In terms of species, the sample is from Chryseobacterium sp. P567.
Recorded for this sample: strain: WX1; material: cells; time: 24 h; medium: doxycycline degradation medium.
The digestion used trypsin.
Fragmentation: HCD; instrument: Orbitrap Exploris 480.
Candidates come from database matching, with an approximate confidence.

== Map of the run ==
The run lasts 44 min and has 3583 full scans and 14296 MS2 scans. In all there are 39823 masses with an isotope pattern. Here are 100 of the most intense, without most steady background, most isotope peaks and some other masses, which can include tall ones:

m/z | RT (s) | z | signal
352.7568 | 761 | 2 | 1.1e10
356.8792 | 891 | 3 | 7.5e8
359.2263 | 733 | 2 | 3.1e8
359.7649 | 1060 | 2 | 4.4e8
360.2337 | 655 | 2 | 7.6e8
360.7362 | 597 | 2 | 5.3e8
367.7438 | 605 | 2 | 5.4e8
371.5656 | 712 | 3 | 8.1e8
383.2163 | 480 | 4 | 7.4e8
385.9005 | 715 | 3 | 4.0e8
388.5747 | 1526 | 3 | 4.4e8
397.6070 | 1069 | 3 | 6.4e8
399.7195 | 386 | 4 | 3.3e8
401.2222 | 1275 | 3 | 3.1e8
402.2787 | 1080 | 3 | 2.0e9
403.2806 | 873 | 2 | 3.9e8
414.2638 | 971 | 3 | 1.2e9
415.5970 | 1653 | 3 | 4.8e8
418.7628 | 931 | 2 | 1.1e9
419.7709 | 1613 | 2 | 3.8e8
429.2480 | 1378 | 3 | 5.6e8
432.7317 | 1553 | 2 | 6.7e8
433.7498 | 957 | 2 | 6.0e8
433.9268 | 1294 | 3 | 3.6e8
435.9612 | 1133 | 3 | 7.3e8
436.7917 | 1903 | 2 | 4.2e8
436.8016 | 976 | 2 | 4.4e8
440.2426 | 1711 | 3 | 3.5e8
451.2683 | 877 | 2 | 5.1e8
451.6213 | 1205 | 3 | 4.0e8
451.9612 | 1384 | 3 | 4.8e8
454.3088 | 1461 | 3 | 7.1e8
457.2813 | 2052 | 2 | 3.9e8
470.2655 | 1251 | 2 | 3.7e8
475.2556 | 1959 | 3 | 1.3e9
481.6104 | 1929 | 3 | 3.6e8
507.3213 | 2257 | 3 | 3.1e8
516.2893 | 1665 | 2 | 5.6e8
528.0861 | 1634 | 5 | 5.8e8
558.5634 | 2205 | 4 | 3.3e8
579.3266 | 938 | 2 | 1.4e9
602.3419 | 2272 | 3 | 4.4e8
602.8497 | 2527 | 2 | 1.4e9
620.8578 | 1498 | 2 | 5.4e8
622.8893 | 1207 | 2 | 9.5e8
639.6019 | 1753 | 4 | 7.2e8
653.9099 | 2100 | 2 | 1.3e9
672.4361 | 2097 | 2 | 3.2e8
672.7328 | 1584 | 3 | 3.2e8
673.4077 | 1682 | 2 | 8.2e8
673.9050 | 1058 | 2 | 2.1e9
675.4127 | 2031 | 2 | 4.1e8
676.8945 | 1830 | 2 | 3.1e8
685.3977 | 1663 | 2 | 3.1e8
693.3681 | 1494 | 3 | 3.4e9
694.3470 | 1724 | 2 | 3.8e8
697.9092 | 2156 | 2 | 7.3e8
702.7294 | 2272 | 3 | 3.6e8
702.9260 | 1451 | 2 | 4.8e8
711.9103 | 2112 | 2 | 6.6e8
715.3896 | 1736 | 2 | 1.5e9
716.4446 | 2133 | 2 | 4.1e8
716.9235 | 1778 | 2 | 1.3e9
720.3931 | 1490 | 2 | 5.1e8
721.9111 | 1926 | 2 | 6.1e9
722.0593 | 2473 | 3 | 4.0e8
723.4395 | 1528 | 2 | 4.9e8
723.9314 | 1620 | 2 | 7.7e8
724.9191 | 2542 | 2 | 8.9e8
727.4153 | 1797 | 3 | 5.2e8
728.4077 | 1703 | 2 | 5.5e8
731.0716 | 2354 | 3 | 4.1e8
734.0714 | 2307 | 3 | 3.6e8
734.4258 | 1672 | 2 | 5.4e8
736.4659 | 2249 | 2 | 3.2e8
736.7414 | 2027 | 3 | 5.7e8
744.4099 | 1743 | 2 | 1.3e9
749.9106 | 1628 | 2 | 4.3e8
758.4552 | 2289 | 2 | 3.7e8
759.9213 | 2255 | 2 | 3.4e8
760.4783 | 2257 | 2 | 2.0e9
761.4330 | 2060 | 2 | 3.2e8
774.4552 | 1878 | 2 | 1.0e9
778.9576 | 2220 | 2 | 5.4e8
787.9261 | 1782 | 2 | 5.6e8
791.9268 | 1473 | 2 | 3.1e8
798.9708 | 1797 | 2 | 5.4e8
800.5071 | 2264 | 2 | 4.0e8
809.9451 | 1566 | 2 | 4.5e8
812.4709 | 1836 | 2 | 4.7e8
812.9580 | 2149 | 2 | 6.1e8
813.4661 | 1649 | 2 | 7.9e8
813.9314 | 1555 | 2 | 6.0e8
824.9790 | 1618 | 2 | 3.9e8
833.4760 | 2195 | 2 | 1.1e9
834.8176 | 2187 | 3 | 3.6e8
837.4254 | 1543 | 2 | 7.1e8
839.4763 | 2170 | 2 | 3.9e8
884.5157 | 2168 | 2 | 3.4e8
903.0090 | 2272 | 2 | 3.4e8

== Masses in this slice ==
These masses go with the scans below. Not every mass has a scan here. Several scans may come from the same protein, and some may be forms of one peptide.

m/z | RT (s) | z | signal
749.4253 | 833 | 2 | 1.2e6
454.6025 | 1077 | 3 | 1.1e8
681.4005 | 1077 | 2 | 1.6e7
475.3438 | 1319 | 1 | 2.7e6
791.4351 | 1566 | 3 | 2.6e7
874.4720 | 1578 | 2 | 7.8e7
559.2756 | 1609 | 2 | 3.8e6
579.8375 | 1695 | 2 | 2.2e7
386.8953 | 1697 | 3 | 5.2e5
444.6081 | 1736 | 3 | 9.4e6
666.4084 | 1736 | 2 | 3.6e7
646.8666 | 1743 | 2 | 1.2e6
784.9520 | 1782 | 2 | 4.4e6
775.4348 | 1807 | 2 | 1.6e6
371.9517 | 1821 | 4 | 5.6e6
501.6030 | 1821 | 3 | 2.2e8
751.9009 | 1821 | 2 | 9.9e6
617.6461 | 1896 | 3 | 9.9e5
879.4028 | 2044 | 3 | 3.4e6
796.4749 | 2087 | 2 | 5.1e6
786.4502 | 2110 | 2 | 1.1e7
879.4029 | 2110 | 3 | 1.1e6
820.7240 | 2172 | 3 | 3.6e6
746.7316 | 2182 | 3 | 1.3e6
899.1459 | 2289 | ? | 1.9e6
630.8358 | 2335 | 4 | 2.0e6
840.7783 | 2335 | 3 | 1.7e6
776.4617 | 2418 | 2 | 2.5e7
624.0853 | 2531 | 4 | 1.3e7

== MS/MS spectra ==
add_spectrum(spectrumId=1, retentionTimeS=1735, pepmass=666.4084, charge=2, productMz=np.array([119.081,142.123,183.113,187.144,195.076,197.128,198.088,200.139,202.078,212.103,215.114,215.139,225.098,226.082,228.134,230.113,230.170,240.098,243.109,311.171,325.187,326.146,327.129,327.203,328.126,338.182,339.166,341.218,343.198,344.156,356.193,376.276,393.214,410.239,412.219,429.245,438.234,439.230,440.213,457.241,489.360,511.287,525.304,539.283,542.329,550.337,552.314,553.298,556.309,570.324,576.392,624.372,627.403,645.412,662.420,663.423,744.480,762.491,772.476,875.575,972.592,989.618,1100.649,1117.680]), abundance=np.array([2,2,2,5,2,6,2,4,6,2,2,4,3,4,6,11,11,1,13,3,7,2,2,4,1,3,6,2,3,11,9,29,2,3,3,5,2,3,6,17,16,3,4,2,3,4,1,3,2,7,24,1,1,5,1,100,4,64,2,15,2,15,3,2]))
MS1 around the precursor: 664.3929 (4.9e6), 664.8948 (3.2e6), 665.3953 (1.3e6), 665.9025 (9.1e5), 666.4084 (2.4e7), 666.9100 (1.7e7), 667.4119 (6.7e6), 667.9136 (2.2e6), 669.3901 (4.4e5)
First choice: ITQNLVSSLK[TMT6plex]
Confidence: very high, 99%
Fragment assignments:
187.144: a2
197.128: b2-H2O
200.139: int NL-CO
212.103: int TQ-H2O
215.114: int QN-CO
215.139: b2
228.134: int NL
230.113: int TQ
230.170: intact tag
243.109: int QN
325.187: b3-H2O
326.146: int TQN-H2O
327.203: int NLV
343.198: b3
344.156: int TQN
356.193: int QNL
376.276: y1
429.245: a4
439.230: b4-H2O
440.213: b4-NH3
457.241: b4
489.360: y2
542.329: a5
550.337: y8-H2O++
552.314: b5-H2O
553.298: b5-NH3
570.324: b5
576.392: y3
645.412: y4-H2O
663.423: y4
744.480: y5-H2O
762.491: y5
875.575: y6
972.592: y7-NH3
989.618: y7
1100.649: y8-NH3
1117.680: y8

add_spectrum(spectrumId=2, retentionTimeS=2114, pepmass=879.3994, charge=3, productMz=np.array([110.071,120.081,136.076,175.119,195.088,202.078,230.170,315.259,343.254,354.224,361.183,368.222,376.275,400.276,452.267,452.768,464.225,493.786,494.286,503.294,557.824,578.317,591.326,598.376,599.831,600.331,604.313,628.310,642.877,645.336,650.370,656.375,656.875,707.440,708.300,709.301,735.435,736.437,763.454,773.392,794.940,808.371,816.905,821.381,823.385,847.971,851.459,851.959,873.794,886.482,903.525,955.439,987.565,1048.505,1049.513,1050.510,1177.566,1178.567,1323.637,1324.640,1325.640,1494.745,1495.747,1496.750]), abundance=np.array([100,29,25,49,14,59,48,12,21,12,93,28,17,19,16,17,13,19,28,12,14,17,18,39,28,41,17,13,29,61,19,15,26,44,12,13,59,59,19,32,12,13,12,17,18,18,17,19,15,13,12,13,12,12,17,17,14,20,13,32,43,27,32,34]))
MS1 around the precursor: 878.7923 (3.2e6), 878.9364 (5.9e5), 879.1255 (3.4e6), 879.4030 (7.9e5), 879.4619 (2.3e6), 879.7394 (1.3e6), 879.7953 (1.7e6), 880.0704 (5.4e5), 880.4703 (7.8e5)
First choice: [TMT6plex]-SSAEM[Oxidation]GFMDGYNSQLGAPPFER
Confidence: high, 85%
Next best: anything else, very low, 15%
Fragment assignments:
120.081: imm F
136.076: imm Y
175.119: y1
230.170: intact tag
604.313: b4
628.310: y5-NH3
645.336: y5
773.392: y7
808.371: b6
886.482: y8
955.439: b7

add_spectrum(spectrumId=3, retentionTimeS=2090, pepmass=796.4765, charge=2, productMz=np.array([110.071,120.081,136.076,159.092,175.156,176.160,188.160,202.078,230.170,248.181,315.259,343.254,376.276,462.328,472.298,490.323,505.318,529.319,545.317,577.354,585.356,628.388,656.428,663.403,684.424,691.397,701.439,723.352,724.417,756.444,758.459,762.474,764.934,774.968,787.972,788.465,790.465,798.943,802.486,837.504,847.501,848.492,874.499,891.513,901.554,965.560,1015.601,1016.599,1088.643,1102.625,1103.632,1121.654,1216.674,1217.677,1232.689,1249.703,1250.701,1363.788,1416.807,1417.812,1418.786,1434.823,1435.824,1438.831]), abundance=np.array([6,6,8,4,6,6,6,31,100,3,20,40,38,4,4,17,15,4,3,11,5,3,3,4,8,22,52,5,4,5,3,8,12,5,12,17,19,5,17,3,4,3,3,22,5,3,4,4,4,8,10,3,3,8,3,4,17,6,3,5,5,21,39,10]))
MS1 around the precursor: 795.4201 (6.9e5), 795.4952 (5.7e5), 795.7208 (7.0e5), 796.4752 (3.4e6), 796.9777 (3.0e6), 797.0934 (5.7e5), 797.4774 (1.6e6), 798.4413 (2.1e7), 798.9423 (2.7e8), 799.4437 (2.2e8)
First choice: [TMT6plex]-LFSNVTPVEK[TMT6plex]
Confidence: very high, 99%
Fragment assignments:
120.081: imm F
230.170: intact tag
315.259: a1
343.254: b1
376.276: y1
462.328: a2
490.323: b2
505.318: y2
577.354: b3
663.403: a4
691.397: b4
701.439: y4
762.474: a5
790.465: b5
802.486: y5
891.513: b6
901.554: y6
1015.601: y7
1016.599: y7 isotope
1102.625: y8
1103.632: y8 isotope
1216.674: b9
1249.703: y9

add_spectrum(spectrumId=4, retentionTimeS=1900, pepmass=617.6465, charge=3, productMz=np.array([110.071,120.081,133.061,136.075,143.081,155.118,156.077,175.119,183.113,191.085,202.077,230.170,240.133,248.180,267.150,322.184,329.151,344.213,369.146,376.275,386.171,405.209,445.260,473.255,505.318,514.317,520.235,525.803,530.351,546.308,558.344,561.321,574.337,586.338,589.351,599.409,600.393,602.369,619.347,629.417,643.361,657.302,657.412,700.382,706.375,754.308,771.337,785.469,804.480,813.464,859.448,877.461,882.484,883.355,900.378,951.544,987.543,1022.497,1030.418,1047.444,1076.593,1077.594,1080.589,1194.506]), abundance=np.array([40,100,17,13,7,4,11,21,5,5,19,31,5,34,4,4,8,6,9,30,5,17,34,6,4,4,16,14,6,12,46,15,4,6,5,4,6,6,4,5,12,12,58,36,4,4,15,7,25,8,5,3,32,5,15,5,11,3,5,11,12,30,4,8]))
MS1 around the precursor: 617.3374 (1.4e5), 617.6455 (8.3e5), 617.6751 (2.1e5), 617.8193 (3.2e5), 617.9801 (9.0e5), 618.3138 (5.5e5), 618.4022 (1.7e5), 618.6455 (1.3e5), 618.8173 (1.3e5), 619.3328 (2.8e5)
First choice: [TMT6plex]-NTLVFFENHDTER
Confidence: very high, 99%
Fragment assignments:
110.071: imm H
120.081: imm F
175.119: y1
230.170: intact tag
329.151: y5++
344.213: b1
386.171: y6++
405.209: y3
445.260: b2
520.235: y4
530.351: a3
558.344: b3
629.417: a4
657.412: b4
754.308: y6-NH3
771.337: y6
804.480: b5
883.355: y7-NH3
900.378: y7
951.544: b6
1030.418: y8-NH3
1047.444: y8
1080.589: b7
1194.506: y9

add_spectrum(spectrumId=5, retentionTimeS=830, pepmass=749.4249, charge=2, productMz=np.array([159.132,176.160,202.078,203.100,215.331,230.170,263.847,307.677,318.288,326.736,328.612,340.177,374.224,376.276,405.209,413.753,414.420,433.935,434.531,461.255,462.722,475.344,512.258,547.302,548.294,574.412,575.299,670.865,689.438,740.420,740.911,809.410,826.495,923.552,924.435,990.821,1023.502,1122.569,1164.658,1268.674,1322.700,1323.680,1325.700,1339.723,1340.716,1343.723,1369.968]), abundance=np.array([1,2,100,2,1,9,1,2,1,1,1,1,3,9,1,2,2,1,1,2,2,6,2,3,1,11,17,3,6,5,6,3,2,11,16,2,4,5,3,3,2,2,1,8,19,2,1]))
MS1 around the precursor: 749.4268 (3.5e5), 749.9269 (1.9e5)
First choice: [TMT6plex]-GSSNPHN[Deamidated]VVK[TMT6plex]
Confidence: very high, 99%
Fragment assignments:
230.170: intact tag
374.224: b2
376.276: y1
405.209: b6++
413.753: y5++
461.255: b3
462.722: b7++
475.344: y2
512.258: b8++
547.302: a4
574.412: y3
575.299: b4
689.438: y4
740.420: precursor-H2O++
740.911: precursor-NH3++
809.410: b6
826.495: y5
923.552: y6
924.435: b7
1023.502: b8
1122.569: b9

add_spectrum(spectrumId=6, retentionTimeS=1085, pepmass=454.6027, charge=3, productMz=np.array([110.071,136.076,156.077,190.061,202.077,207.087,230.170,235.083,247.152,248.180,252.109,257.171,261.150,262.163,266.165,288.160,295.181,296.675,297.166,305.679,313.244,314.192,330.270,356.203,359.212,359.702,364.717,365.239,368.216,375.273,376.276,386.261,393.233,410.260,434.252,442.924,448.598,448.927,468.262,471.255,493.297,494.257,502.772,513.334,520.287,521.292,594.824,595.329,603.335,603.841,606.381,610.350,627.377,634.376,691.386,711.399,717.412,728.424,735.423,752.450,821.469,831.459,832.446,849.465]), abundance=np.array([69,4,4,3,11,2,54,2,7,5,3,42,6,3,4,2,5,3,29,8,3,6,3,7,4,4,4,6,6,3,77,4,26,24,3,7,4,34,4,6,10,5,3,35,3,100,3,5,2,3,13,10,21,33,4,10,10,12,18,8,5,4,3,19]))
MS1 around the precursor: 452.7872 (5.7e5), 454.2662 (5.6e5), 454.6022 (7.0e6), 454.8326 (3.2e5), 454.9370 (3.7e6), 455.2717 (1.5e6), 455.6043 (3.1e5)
First choice: [TMT6plex]-YQITNHK[TMT6plex]
Confidence: very high, 98%
Fragment assignments:
110.071: imm H
136.076: imm Y
230.170: intact tag
252.109: int NH
257.171: y2++
305.679: y3-NH3++
314.192: y3++
356.203: y4-NH3++
364.717: y4++
365.239: a1
376.276: y1
393.233: b1
448.598: precursor-H2O+++
448.927: precursor-NH3+++
493.297: a2
513.334: y2
521.292: b2
606.381: a3
610.350: y3-NH3
627.377: y3
634.376: b3
711.399: y4-NH3
717.412: b4-H2O
728.424: y4
735.423: b4
821.469: a5
831.459: b5-H2O
832.446: b5-NH3
849.465: b5

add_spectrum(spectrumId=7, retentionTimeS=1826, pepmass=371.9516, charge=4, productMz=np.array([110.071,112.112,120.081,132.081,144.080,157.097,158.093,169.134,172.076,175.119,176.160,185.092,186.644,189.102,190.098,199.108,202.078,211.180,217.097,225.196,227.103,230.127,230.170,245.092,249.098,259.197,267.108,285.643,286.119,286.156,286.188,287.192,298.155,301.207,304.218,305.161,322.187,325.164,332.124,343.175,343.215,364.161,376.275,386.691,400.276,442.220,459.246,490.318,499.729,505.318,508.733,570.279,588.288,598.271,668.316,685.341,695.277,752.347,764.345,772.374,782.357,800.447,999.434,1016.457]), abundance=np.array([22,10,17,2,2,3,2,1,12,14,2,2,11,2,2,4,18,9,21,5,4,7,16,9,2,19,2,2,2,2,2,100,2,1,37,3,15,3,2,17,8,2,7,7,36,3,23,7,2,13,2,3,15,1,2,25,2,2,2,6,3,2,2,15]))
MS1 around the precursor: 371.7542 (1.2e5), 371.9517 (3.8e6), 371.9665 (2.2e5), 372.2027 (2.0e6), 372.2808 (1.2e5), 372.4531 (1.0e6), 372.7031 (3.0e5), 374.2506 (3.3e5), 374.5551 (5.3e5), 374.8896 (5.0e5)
First choice: [TMT6plex]-GIPS[Dehydrated]FSPEHFR
Confidence: high, 85%
Next best: anything else, very low, 15%
Fragment assignments:
110.071: imm H
120.081: imm F
157.097: int SP-CO
158.093: y1-NH3
175.119: y1
185.092: int SP
189.102: int S[Dehydrated]F-CO
199.108: int PE-CO
217.097: int S[Dehydrated]F
227.103: int PE
230.127: y3++
230.170: intact tag
249.098: int EH-H2O
259.197: a1
267.108: int EH
285.643: y4-H2O++
287.192: b1
305.161: y2-NH3
322.187: y2
343.175: y5++
364.161: int PEH
386.691: y6++
400.276: b2
442.220: y3-NH3
459.246: y3
570.279: y4-H2O
588.288: y4
668.316: y5-NH3
685.341: y5
772.374: y6
800.447: b6

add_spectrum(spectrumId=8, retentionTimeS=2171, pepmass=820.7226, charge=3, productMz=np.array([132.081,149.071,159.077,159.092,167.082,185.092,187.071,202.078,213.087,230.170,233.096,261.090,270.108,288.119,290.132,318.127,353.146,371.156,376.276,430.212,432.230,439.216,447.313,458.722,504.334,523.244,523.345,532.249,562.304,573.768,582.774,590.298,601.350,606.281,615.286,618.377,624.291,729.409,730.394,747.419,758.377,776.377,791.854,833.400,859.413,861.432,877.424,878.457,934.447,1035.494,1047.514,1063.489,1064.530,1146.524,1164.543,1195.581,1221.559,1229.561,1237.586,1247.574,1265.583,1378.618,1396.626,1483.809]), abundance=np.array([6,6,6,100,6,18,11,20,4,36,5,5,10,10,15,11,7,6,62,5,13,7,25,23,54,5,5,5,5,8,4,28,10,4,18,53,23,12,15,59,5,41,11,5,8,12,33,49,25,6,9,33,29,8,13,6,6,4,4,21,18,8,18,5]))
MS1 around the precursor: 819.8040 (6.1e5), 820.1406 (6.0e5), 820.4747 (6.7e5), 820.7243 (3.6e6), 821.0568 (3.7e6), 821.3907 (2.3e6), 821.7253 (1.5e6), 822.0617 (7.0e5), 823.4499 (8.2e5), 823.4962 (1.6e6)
First choice: [TMT6plex]-SDGTWTGETTMWMENGAK[TMT6plex]
Confidence: very high, 99%
Fragment assignments:
159.077: int GT
159.092: imm W
187.071: int GE
230.170: intact tag
233.096: int TM
261.090: int ME
270.108: int TGE-H2O
288.119: int TGE
290.132: int MW-CO
318.127: int MW
376.276: y1
432.230: b2
447.313: y2
504.334: y3
562.304: a4
590.298: b4
601.350: y4-NH3
618.377: y4
729.409: y5-H2O
730.394: y5-NH3
747.419: y5
776.377: b5
859.413: b6-H2O
861.432: y6-NH3
877.424: b6
878.457: y6
934.447: b7
1035.494: a8
1047.514: y7-NH3
1063.489: b8
1064.530: y7
1146.524: b9-H2O
1164.543: b9
1195.581: y8
1237.586: a10
1247.574: b10-H2O
1265.583: b10
1378.618: b11-H2O
1396.626: b11

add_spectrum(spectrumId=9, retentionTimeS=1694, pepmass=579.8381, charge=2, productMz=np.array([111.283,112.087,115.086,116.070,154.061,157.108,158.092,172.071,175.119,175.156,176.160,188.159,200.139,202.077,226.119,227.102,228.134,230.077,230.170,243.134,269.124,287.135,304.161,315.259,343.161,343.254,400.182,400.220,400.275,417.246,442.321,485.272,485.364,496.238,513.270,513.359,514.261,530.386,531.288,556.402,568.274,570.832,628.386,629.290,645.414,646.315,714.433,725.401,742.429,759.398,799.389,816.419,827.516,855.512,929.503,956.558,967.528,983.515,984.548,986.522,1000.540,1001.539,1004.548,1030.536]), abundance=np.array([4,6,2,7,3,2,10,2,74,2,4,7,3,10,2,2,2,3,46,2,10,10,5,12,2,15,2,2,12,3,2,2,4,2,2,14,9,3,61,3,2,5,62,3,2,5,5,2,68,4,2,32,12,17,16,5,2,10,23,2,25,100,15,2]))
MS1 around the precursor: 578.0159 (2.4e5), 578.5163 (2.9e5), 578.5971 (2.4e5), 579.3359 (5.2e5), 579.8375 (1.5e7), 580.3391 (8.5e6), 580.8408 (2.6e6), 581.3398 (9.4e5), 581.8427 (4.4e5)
First choice: [TMT6plex]-LGLDNIER
Confidence: very high, 99%
Fragment assignments:
112.087: imm R-NH3
157.108: y1-H2O
158.092: y1-NH3
175.119: y1
200.139: int NI-CO
228.134: int NI
230.077: int DN
230.170: intact tag
243.134: int IE
287.135: y2-NH3
304.161: y2
315.259: a1
343.161: int LDN
343.254: b1
400.182: int GLDN
400.220: y3-NH3
400.275: b2
417.246: y3
485.364: a3
513.359: b3
514.261: y4-NH3
531.288: y4
570.832: precursor-H2O++
628.386: b4
629.290: y5-NH3
646.315: y5
714.433: a5
725.401: b5-NH3
742.429: b5
759.398: y6
799.389: y7-NH3
816.419: y7
827.516: a6
855.512: b6
956.558: a7
967.528: b7-NH3
984.548: b7

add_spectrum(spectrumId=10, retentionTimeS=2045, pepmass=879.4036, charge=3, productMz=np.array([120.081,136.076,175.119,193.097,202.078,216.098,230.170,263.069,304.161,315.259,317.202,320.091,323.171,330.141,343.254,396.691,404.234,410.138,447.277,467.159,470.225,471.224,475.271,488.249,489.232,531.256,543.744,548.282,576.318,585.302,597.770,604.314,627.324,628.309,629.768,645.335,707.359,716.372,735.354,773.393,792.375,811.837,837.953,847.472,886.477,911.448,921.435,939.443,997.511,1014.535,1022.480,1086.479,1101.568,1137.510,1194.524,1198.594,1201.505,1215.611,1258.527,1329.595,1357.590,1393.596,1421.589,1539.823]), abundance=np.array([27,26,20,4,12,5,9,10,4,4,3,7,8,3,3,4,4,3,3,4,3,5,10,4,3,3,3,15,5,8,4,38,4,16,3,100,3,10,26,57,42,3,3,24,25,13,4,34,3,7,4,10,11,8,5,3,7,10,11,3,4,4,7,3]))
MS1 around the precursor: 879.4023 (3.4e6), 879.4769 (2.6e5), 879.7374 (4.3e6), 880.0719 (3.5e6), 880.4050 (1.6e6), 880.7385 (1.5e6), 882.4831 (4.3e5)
The same precursor as scan 2. A modification may sit on another residue here, which would move the fragments between the two sites. Shared peaks include that scan's b4, y1, y5, y7 and y8.
First choice: [TMT6plex]-SSAEMGFM[Oxidation]DGYNSQLGAPPFER
Confidence: very high, 99%
Fragment assignments:
120.081: imm F
136.076: imm Y
175.119: y1
216.098: int SQ
230.170: intact tag
263.069: int M[Oxidation]D
304.161: y2
317.202: b1
320.091: int M[Oxidation]DG
323.171: y5++
330.141: int NSQ
404.234: b2
410.138: int FM[Oxidation]D
447.277: a3
467.159: int GFM[Oxidation]D
471.224: int PPFE
475.271: b3
531.256: y4-NH3
548.282: y4
576.318: a4
604.314: b4
627.324: y5-H2O
628.309: y5-NH3
645.335: y5
707.359: a5
716.372: y6
735.354: b5
773.393: y7
792.375: b6
886.477: y8
911.448: a7
921.435: b7-H2O
939.443: b7
997.511: y9-NH3
1014.535: y9
1022.480: b8-CH4SO
1086.479: b8
1101.568: y10
1137.510: b9-CH4SO
1194.524: b10-CH4SO
1198.594: y11-NH3
1201.505: b9
1215.611: y11
1258.527: b10
1357.590: b11-CH4SO
1393.596: a11
1421.589: b11

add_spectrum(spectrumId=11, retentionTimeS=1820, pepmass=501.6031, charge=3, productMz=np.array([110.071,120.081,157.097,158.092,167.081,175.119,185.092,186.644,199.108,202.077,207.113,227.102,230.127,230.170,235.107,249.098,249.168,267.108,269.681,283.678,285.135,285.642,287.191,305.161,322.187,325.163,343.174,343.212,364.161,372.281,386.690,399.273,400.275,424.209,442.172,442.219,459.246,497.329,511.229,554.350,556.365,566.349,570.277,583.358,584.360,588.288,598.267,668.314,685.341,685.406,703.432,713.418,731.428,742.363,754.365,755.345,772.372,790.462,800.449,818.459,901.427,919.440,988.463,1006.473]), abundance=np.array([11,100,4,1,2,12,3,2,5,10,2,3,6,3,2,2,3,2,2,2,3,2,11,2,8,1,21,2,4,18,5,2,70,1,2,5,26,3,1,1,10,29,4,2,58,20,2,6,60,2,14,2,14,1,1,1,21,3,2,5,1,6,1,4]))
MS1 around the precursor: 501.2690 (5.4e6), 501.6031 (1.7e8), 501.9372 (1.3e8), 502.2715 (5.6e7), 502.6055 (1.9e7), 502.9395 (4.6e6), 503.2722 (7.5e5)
Against scan 7, the neutral mass is about 18.01 Da heavier. The peaks in common include that scan's y2, y3, y3++, y4, y5, y5++, y6 and y6++. Moved by the same mass: that scan's b6 to 818.459.
First choice: [TMT6plex]-GIPSFSPEHFR
Confidence: very high, 99%
Fragment assignments:
110.071: imm H
120.081: imm F
157.097: int PS-CO
158.092: y1-NH3
167.081: int PS-H2O
175.119: y1
185.092: int PS
199.108: int PE-CO
207.113: int SF-CO
227.102: int PE
230.127: y3++
230.170: intact tag
235.107: int SF
249.098: int EH-H2O
267.108: int EH
285.135: int HF
285.642: y4-H2O++
287.191: b1
305.161: y2-NH3
322.187: y2
343.174: y5++
364.161: int PEH
372.281: a2
386.690: y6++
400.275: b2
442.219: y3-NH3
459.246: y3
497.329: b3
511.229: int PEHF
556.365: a4
566.349: b4-H2O
570.277: y4-H2O
584.360: b4
588.288: y4
668.314: y5-NH3
685.341: y5
703.432: a5
713.418: b5-H2O
731.428: b5
754.365: y6-H2O
755.345: y6-NH3
772.372: y6
790.462: a6
800.449: b6-H2O
818.459: b6
901.427: y7-H2O
919.440: y7
988.463: y8-H2O
1006.473: y8

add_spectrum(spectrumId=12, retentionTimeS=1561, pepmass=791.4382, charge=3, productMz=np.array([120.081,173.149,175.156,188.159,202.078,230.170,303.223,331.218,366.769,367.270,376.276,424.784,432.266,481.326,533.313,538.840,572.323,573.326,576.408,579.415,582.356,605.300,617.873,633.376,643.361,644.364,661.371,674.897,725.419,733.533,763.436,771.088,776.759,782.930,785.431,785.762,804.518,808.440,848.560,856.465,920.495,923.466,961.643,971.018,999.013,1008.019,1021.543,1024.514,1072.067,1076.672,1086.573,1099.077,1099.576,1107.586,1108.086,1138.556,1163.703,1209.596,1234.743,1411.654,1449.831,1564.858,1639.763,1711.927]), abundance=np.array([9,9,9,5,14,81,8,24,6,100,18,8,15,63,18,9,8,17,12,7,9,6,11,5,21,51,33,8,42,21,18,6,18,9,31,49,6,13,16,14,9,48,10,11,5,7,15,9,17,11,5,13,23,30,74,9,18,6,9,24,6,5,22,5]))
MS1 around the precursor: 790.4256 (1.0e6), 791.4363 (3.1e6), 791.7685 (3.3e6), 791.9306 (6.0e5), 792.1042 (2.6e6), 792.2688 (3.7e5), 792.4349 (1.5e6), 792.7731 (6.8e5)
First choice: [TMT6plex]-TTTQFDTNASEVDK[TMT6plex]K[TMT6plex]
Confidence: very high, 99%
Fragment assignments:
120.081: imm F
230.170: intact tag
303.223: a1
331.218: b1
367.270: y2++
376.276: y1
424.784: y3++
432.266: b2
533.313: b3
538.840: y5++
582.356: y6++
617.873: y7++
633.376: a4
643.361: b4-H2O
661.371: b4
674.897: y8++
725.419: y9++
733.533: y2
782.930: y10++
785.431: precursor-H2O+++
785.762: precursor-NH3+++
808.440: b5
848.560: y3
856.465: y11++
920.495: y12++
923.466: b6
971.018: y13++
999.013: b14++
1021.543: y14++
1024.514: b7
1076.672: y5
1138.556: b8
1163.703: y6
1209.596: b9
1234.743: y7
1449.831: y9
1564.858: y10
1639.763: b13
1711.927: y11

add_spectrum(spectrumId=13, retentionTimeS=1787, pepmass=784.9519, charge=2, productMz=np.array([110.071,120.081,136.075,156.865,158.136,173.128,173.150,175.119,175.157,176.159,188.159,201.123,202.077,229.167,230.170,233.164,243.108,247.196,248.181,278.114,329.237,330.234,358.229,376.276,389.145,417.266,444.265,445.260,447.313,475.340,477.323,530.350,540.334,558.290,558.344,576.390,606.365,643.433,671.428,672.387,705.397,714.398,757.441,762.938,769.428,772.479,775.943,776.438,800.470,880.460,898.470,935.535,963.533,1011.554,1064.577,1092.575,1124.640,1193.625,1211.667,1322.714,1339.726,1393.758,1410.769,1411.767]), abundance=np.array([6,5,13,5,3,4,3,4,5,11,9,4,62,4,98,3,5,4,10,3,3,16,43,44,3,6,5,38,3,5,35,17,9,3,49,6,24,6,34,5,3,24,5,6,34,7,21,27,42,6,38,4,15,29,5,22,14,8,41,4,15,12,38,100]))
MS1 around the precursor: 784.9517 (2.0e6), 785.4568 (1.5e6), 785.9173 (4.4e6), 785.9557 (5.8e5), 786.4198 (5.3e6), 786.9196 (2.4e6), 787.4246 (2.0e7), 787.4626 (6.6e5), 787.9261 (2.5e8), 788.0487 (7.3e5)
First choice: [TMT6plex]-QSLIEYETK[TMT6plex]
Confidence: high, 85%
Next best: [TMT6plex]-QSIIEYETK[TMT6plex], very low, 15%
The sequence fits with Ile and with Leu.
Fragment assignments (best match):
136.075: imm Y
173.128: int SL-CO
201.123: int SL
230.170: intact tag
330.234: a1
358.229: b1
376.276: y1
417.266: a2
445.260: b2
477.323: y2
530.350: a3
540.334: b3-H2O
558.344: b3
606.365: y3
643.433: a4
671.428: b4
769.428: y4
772.479: a5
775.943: precursor-H2O++
776.438: precursor-NH3++
800.470: b5
880.460: y5-H2O
898.470: y5
935.535: a6
963.533: b6
1011.554: y6
1064.577: a7
1092.575: b7
1124.640: y7
1193.625: b8
1211.667: y8

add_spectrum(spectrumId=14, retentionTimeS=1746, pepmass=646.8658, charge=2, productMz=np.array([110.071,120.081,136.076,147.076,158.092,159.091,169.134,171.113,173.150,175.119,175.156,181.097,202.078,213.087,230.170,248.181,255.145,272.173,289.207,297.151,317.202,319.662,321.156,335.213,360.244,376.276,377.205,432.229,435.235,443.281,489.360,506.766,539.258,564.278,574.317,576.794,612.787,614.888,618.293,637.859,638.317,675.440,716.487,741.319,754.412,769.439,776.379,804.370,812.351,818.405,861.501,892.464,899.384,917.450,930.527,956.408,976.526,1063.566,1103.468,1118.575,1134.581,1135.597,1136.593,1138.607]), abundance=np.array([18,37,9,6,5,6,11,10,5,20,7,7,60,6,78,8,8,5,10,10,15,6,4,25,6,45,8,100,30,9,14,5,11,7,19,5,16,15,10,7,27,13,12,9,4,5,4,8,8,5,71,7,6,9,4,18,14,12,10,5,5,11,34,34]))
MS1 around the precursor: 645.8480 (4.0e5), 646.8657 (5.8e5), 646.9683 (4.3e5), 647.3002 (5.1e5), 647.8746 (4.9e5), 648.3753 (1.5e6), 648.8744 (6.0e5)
First choice: [TMT6plex]-SN[Deamidated]GEWLK[TMT6plex]
Confidence: high, 95%
Fragment assignments:
159.091: imm W
230.170: intact tag
289.207: a1
317.202: b1
376.276: y1
432.229: b2
489.360: y2
618.293: b4
637.859: precursor-H2O++
675.440: y3
776.379: a5
804.370: b5
861.501: y5
917.450: b6
976.526: y6

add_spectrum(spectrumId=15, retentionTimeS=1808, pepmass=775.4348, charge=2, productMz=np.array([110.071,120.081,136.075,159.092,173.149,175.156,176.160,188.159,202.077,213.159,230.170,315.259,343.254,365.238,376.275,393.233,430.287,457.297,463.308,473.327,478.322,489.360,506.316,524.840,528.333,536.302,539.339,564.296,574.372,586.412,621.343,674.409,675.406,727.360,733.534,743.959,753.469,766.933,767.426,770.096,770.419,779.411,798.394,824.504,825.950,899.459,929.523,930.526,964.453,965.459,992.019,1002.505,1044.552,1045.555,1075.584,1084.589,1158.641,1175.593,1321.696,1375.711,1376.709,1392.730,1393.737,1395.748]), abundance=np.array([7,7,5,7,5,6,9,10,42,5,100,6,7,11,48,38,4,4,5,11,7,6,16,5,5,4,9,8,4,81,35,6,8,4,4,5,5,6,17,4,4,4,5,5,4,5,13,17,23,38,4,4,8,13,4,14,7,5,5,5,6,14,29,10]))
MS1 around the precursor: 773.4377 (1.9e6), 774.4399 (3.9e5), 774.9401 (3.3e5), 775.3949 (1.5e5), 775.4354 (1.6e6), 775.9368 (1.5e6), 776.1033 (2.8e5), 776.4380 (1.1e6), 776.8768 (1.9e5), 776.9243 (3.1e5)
First choice: [TMT6plex]-YIN[Deamidated]NNDPLK[TMT6plex]
Confidence: very high, 99%
Fragment assignments:
136.075: imm Y
230.170: intact tag
365.238: a1
376.275: y1
393.233: b1
478.322: a2
489.360: y2
506.316: b2
586.412: y3
621.343: b3
929.523: y6
964.453: b6
1044.552: y7

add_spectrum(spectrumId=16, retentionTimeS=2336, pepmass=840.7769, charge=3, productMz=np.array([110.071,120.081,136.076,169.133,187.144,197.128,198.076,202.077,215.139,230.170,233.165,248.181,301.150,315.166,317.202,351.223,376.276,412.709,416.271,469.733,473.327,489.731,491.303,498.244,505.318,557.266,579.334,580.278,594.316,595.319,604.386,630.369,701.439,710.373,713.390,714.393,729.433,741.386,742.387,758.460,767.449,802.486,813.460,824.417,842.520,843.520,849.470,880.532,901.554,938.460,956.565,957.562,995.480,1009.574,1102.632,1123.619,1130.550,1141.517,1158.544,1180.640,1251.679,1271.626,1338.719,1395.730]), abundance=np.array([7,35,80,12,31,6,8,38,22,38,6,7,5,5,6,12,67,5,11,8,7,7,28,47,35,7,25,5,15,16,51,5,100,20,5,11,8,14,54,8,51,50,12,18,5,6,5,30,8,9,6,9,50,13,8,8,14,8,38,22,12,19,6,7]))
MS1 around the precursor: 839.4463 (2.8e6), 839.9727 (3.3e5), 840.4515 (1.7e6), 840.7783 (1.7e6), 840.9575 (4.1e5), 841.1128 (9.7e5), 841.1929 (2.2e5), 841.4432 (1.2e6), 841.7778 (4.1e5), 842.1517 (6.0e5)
Compared with scan 3, this peptide measures about 928.37 Da heavier. The peaks in common include scan 3's y1, y2, y4, y5, y6 and y8. Shifted by that mass: that scan's b1 to 1271.626 (b9 here).
First choice: [TMT6plex]-SVYMNNGYLFSNVTPVEK[TMT6plex]
Confidence: very high, 99%
Fragment assignments:
120.081: imm F
136.076: imm Y
169.133: int PV-CO
197.128: int PV
230.170: intact tag
301.150: int SNV
315.166: int NVT
317.202: b1
351.223: y4++
376.276: y1
416.271: b2
505.318: y2
579.334: b3
604.386: y3
701.439: y4
710.373: b4
802.486: y5
824.417: b5
901.554: y6
938.460: b6
995.480: b7
1102.632: y8
1130.550: a8
1141.517: b8-NH3
1158.544: b8
1271.626: b9

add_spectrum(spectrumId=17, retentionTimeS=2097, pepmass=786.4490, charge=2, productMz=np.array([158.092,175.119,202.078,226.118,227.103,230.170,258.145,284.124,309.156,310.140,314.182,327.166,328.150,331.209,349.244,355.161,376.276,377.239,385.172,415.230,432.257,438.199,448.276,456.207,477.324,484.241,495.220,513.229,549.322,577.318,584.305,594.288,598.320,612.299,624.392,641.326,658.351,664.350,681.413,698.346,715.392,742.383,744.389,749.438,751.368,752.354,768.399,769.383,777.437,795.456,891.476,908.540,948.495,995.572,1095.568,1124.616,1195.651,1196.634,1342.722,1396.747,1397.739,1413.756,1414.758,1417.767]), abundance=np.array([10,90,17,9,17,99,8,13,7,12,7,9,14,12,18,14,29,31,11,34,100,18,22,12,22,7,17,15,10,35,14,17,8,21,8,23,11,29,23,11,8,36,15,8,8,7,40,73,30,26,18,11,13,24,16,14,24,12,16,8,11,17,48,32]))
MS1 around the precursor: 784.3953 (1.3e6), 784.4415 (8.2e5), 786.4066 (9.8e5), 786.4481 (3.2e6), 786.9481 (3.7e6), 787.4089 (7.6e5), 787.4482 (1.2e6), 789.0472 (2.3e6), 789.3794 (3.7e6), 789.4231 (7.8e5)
First choice: [TMT6plex]-FAESLNGFTK[TMT6plex]
Confidence: high, 90%
Fragment assignments:
230.170: intact tag
349.244: a1
376.276: y1
377.239: b1
448.276: b2
477.324: y2
549.322: a3
577.318: b3
624.392: y3
664.350: b4
681.413: y4
749.438: a5
777.437: b5
795.456: y5
891.476: b6
908.540: y6
948.495: b7
995.572: y7
1095.568: b8
1124.616: y8
1195.651: y9

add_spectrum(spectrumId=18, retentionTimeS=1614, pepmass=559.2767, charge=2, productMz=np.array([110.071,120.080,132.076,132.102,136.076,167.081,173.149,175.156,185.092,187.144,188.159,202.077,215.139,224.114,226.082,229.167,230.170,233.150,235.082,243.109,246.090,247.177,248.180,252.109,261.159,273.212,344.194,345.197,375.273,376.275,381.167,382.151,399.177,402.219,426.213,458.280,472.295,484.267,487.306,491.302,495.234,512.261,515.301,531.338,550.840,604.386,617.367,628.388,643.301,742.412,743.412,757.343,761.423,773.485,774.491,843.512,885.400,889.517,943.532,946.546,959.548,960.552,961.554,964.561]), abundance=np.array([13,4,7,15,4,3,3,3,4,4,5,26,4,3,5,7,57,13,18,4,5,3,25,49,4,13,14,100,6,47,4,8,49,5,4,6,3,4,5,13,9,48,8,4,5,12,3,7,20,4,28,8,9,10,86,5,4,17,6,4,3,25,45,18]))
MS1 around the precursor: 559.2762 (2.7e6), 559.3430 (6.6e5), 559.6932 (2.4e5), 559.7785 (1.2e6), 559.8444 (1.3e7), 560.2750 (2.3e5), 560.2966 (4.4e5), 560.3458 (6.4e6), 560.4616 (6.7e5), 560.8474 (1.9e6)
First choice: NHFLMNQTL
Confidence: very high, 99%
Fragment assignments:
110.071: imm H
120.080: imm F
132.102: y1
215.139: y2-H2O
224.114: a2
233.150: y2
235.082: b2-NH3
252.109: b2
381.167: b3-H2O
382.151: b3-NH3
399.177: b3
484.267: a4
495.234: b4-NH3
512.261: b4
643.301: b5
757.343: b6
885.400: b7

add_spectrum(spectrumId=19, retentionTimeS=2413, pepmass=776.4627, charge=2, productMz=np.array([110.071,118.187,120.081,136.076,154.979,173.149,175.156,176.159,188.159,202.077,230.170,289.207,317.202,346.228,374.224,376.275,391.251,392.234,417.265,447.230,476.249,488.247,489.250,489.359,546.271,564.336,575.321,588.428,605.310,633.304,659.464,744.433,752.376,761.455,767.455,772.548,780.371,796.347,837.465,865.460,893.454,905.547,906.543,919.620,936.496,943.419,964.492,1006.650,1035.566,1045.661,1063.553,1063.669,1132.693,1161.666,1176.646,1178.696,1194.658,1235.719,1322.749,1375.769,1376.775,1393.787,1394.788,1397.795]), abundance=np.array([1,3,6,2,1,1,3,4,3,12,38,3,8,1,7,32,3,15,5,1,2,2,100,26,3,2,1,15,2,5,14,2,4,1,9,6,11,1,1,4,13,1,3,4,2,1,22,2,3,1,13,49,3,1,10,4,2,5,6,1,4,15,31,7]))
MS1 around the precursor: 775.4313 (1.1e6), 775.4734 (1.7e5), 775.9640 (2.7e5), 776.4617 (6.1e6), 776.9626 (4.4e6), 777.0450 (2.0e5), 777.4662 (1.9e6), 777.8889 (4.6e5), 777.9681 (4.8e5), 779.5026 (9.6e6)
First choice: [TMT6plex]-SGN[Deamidated]GSFLAVLK[TMT6plex]
Confidence: very high, 99%
Fragment assignments:
120.081: imm F
230.170: intact tag
289.207: a1
317.202: b1
346.228: a2
374.224: b2
376.275: y1
489.250: b3
489.359: y2
546.271: b4
588.428: y3
605.310: a5
633.304: b5
659.464: y4
752.376: a6
767.455: precursor-H2O++
772.548: y5
780.371: b6
865.460: a7
893.454: b7
919.620: y6
936.496: a8
964.492: b8
1006.650: y7
1035.566: a9
1045.661: y8-H2O
1063.553: b9
1063.669: y8
1161.666: y9-NH3
1176.646: b10
1178.696: y9
1235.719: y10

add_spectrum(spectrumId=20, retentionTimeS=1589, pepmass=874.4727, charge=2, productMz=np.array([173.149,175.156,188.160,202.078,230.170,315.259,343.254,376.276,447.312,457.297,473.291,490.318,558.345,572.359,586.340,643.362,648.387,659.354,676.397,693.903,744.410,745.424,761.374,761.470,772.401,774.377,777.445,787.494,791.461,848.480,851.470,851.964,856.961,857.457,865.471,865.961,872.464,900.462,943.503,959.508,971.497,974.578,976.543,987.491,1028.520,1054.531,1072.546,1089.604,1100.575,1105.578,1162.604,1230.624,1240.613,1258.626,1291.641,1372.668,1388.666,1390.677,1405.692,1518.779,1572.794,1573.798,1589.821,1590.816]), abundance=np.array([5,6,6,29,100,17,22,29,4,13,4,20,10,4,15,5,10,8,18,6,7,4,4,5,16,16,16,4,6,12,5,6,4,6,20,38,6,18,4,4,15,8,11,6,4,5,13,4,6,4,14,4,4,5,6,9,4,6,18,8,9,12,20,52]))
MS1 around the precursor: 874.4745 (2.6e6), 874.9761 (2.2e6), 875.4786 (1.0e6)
First choice: [TMT6plex]-INEGEQATWNK[TMT6plex]
Confidence: very high, 99%
Fragment assignments:
230.170: intact tag
315.259: a1
343.254: b1
376.276: y1
457.297: b2
473.291: y2-NH3
490.318: y2
558.345: a3
586.340: b3
643.362: b4
676.397: y3
744.410: a5
772.401: b5
777.445: y4
848.480: y5
865.471: precursor-H2O++
865.961: precursor-NH3++
872.464: a6
900.462: b6
943.503: a7
959.508: y6-NH3
971.497: b7
976.543: y6
1054.531: b8-H2O
1072.546: b8
1105.578: y7
1162.604: y8
1230.624: a9
1240.613: b9-H2O
1258.626: b9
1291.641: y9
1372.668: b10
1388.666: y10-NH3
1405.692: y10

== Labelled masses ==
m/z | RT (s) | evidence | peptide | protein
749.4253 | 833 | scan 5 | [TMT6plex]-GSSNPHN[Deamidated]VVK[TMT6plex] | rpsE
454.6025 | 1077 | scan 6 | [TMT6plex]-YQITNHK[TMT6plex] | DUF1579 domain-containing protein (A0A411DS50)
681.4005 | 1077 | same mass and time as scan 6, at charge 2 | [TMT6plex]-YQITNHK[TMT6plex] | DUF1579 domain-containing protein (A0A411DS50)
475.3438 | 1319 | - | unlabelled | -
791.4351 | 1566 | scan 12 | [TMT6plex]-TTTQFDTNASEVDK[TMT6plex]K[TMT6plex] | a variant or close relative of Alpha-amlyase (A0A411DLZ1)
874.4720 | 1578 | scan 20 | [TMT6plex]-INEGEQATWNK[TMT6plex] | bamA
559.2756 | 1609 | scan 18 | NHFLMNQTL | bamA
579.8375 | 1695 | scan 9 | [TMT6plex]-LGLDNIER | rpsE
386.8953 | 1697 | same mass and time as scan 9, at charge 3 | [TMT6plex]-LGLDNIER | rpsE
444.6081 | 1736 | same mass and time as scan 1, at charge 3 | ITQNLVSSLK[TMT6plex] | bamA
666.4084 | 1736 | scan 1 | ITQNLVSSLK[TMT6plex] | bamA
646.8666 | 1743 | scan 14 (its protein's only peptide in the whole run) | [TMT6plex]-SN[Deamidated]GEWLK[TMT6plex] | DUF3324 domain-containing protein (A0A411DHN5) (rests on one peptide)
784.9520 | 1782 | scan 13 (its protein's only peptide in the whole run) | [TMT6plex]-QSLIEYETK[TMT6plex] | Cytidine deaminase (A0A1Z3W3S5) (rests on one peptide)
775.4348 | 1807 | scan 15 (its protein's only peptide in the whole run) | [TMT6plex]-YIN[Deamidated]NNDPLK[TMT6plex] | prfC (rests on one peptide)
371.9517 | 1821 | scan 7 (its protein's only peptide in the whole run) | [TMT6plex]-GIPS[Dehydrated]FSPEHFR | prfC (rests on one peptide)
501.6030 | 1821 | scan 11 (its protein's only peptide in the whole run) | [TMT6plex]-GIPSFSPEHFR | prfC (rests on one peptide)
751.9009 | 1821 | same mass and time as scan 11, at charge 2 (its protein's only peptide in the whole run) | [TMT6plex]-GIPSFSPEHFR | prfC (rests on one peptide)
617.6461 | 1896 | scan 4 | [TMT6plex]-NTLVFFENHDTER | Alpha-amlyase (A0A411DLZ1)
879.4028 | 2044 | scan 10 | [TMT6plex]-SSAEMGFM[Oxidation]DGYNSQLGAPPFER | bamA
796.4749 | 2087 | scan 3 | [TMT6plex]-LFSNVTPVEK[TMT6plex] | bamA
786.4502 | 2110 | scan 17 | [TMT6plex]-FAESLNGFTK[TMT6plex] | Alpha-amlyase (A0A411DLZ1)
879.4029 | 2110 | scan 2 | [TMT6plex]-SSAEM[Oxidation]GFMDGYNSQLGAPPFER | bamA
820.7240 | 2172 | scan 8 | [TMT6plex]-SDGTWTGETTMWMENGAK[TMT6plex] | DUF1579 domain-containing protein (A0A411DS50)
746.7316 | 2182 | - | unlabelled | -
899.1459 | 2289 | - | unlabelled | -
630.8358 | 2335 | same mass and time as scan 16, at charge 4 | [TMT6plex]-SVYMNNGYLFSNVTPVEK[TMT6plex] | bamA
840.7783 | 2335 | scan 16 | [TMT6plex]-SVYMNNGYLFSNVTPVEK[TMT6plex] | bamA
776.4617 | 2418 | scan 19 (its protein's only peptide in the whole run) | [TMT6plex]-SGN[Deamidated]GSFLAVLK[TMT6plex] | FAD-binding oxidoreductase (A0A411DQV4) (rests on one peptide)
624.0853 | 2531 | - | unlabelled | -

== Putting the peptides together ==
- Scans 1, 2, 3, 10, 16, 18 and 20: 6 peptides of Outer membrane protein assembly factor BamA (bamA, A0A411DNP8, Chryseobacterium indologenes). These scans cover residues 149-158, 347-364, 377-387, 688-709 and 836-844 of its 844 residues.
- Scans 4, 12 and 17: 3 peptides of Alpha-amlyase (EU348_09385, A0A411DLZ1, Chryseobacterium indologenes) or of its close relatives.
- Scans 5 and 9: 2 peptides of Small ribosomal subunit protein uS5 (rpsE, A0A1Z3W7G6, Chryseobacterium indologenes). These scans cover residues 2-9 and 135-144 of its 173 residues.
- Scans 6 and 8: 2 peptides of DUF1579 domain-containing protein (EU348_19245, A0A411DS50, Chryseobacterium indologenes). These scans cover residues 67-84 and 102-108 of its 213 residues.
- Scans 7, 11 and 15: 2 peptides of Peptide chain release factor 3 (prfC, A0A411DLG4, Chryseobacterium indologenes). These scans cover residues 387-406 of its 531 residues.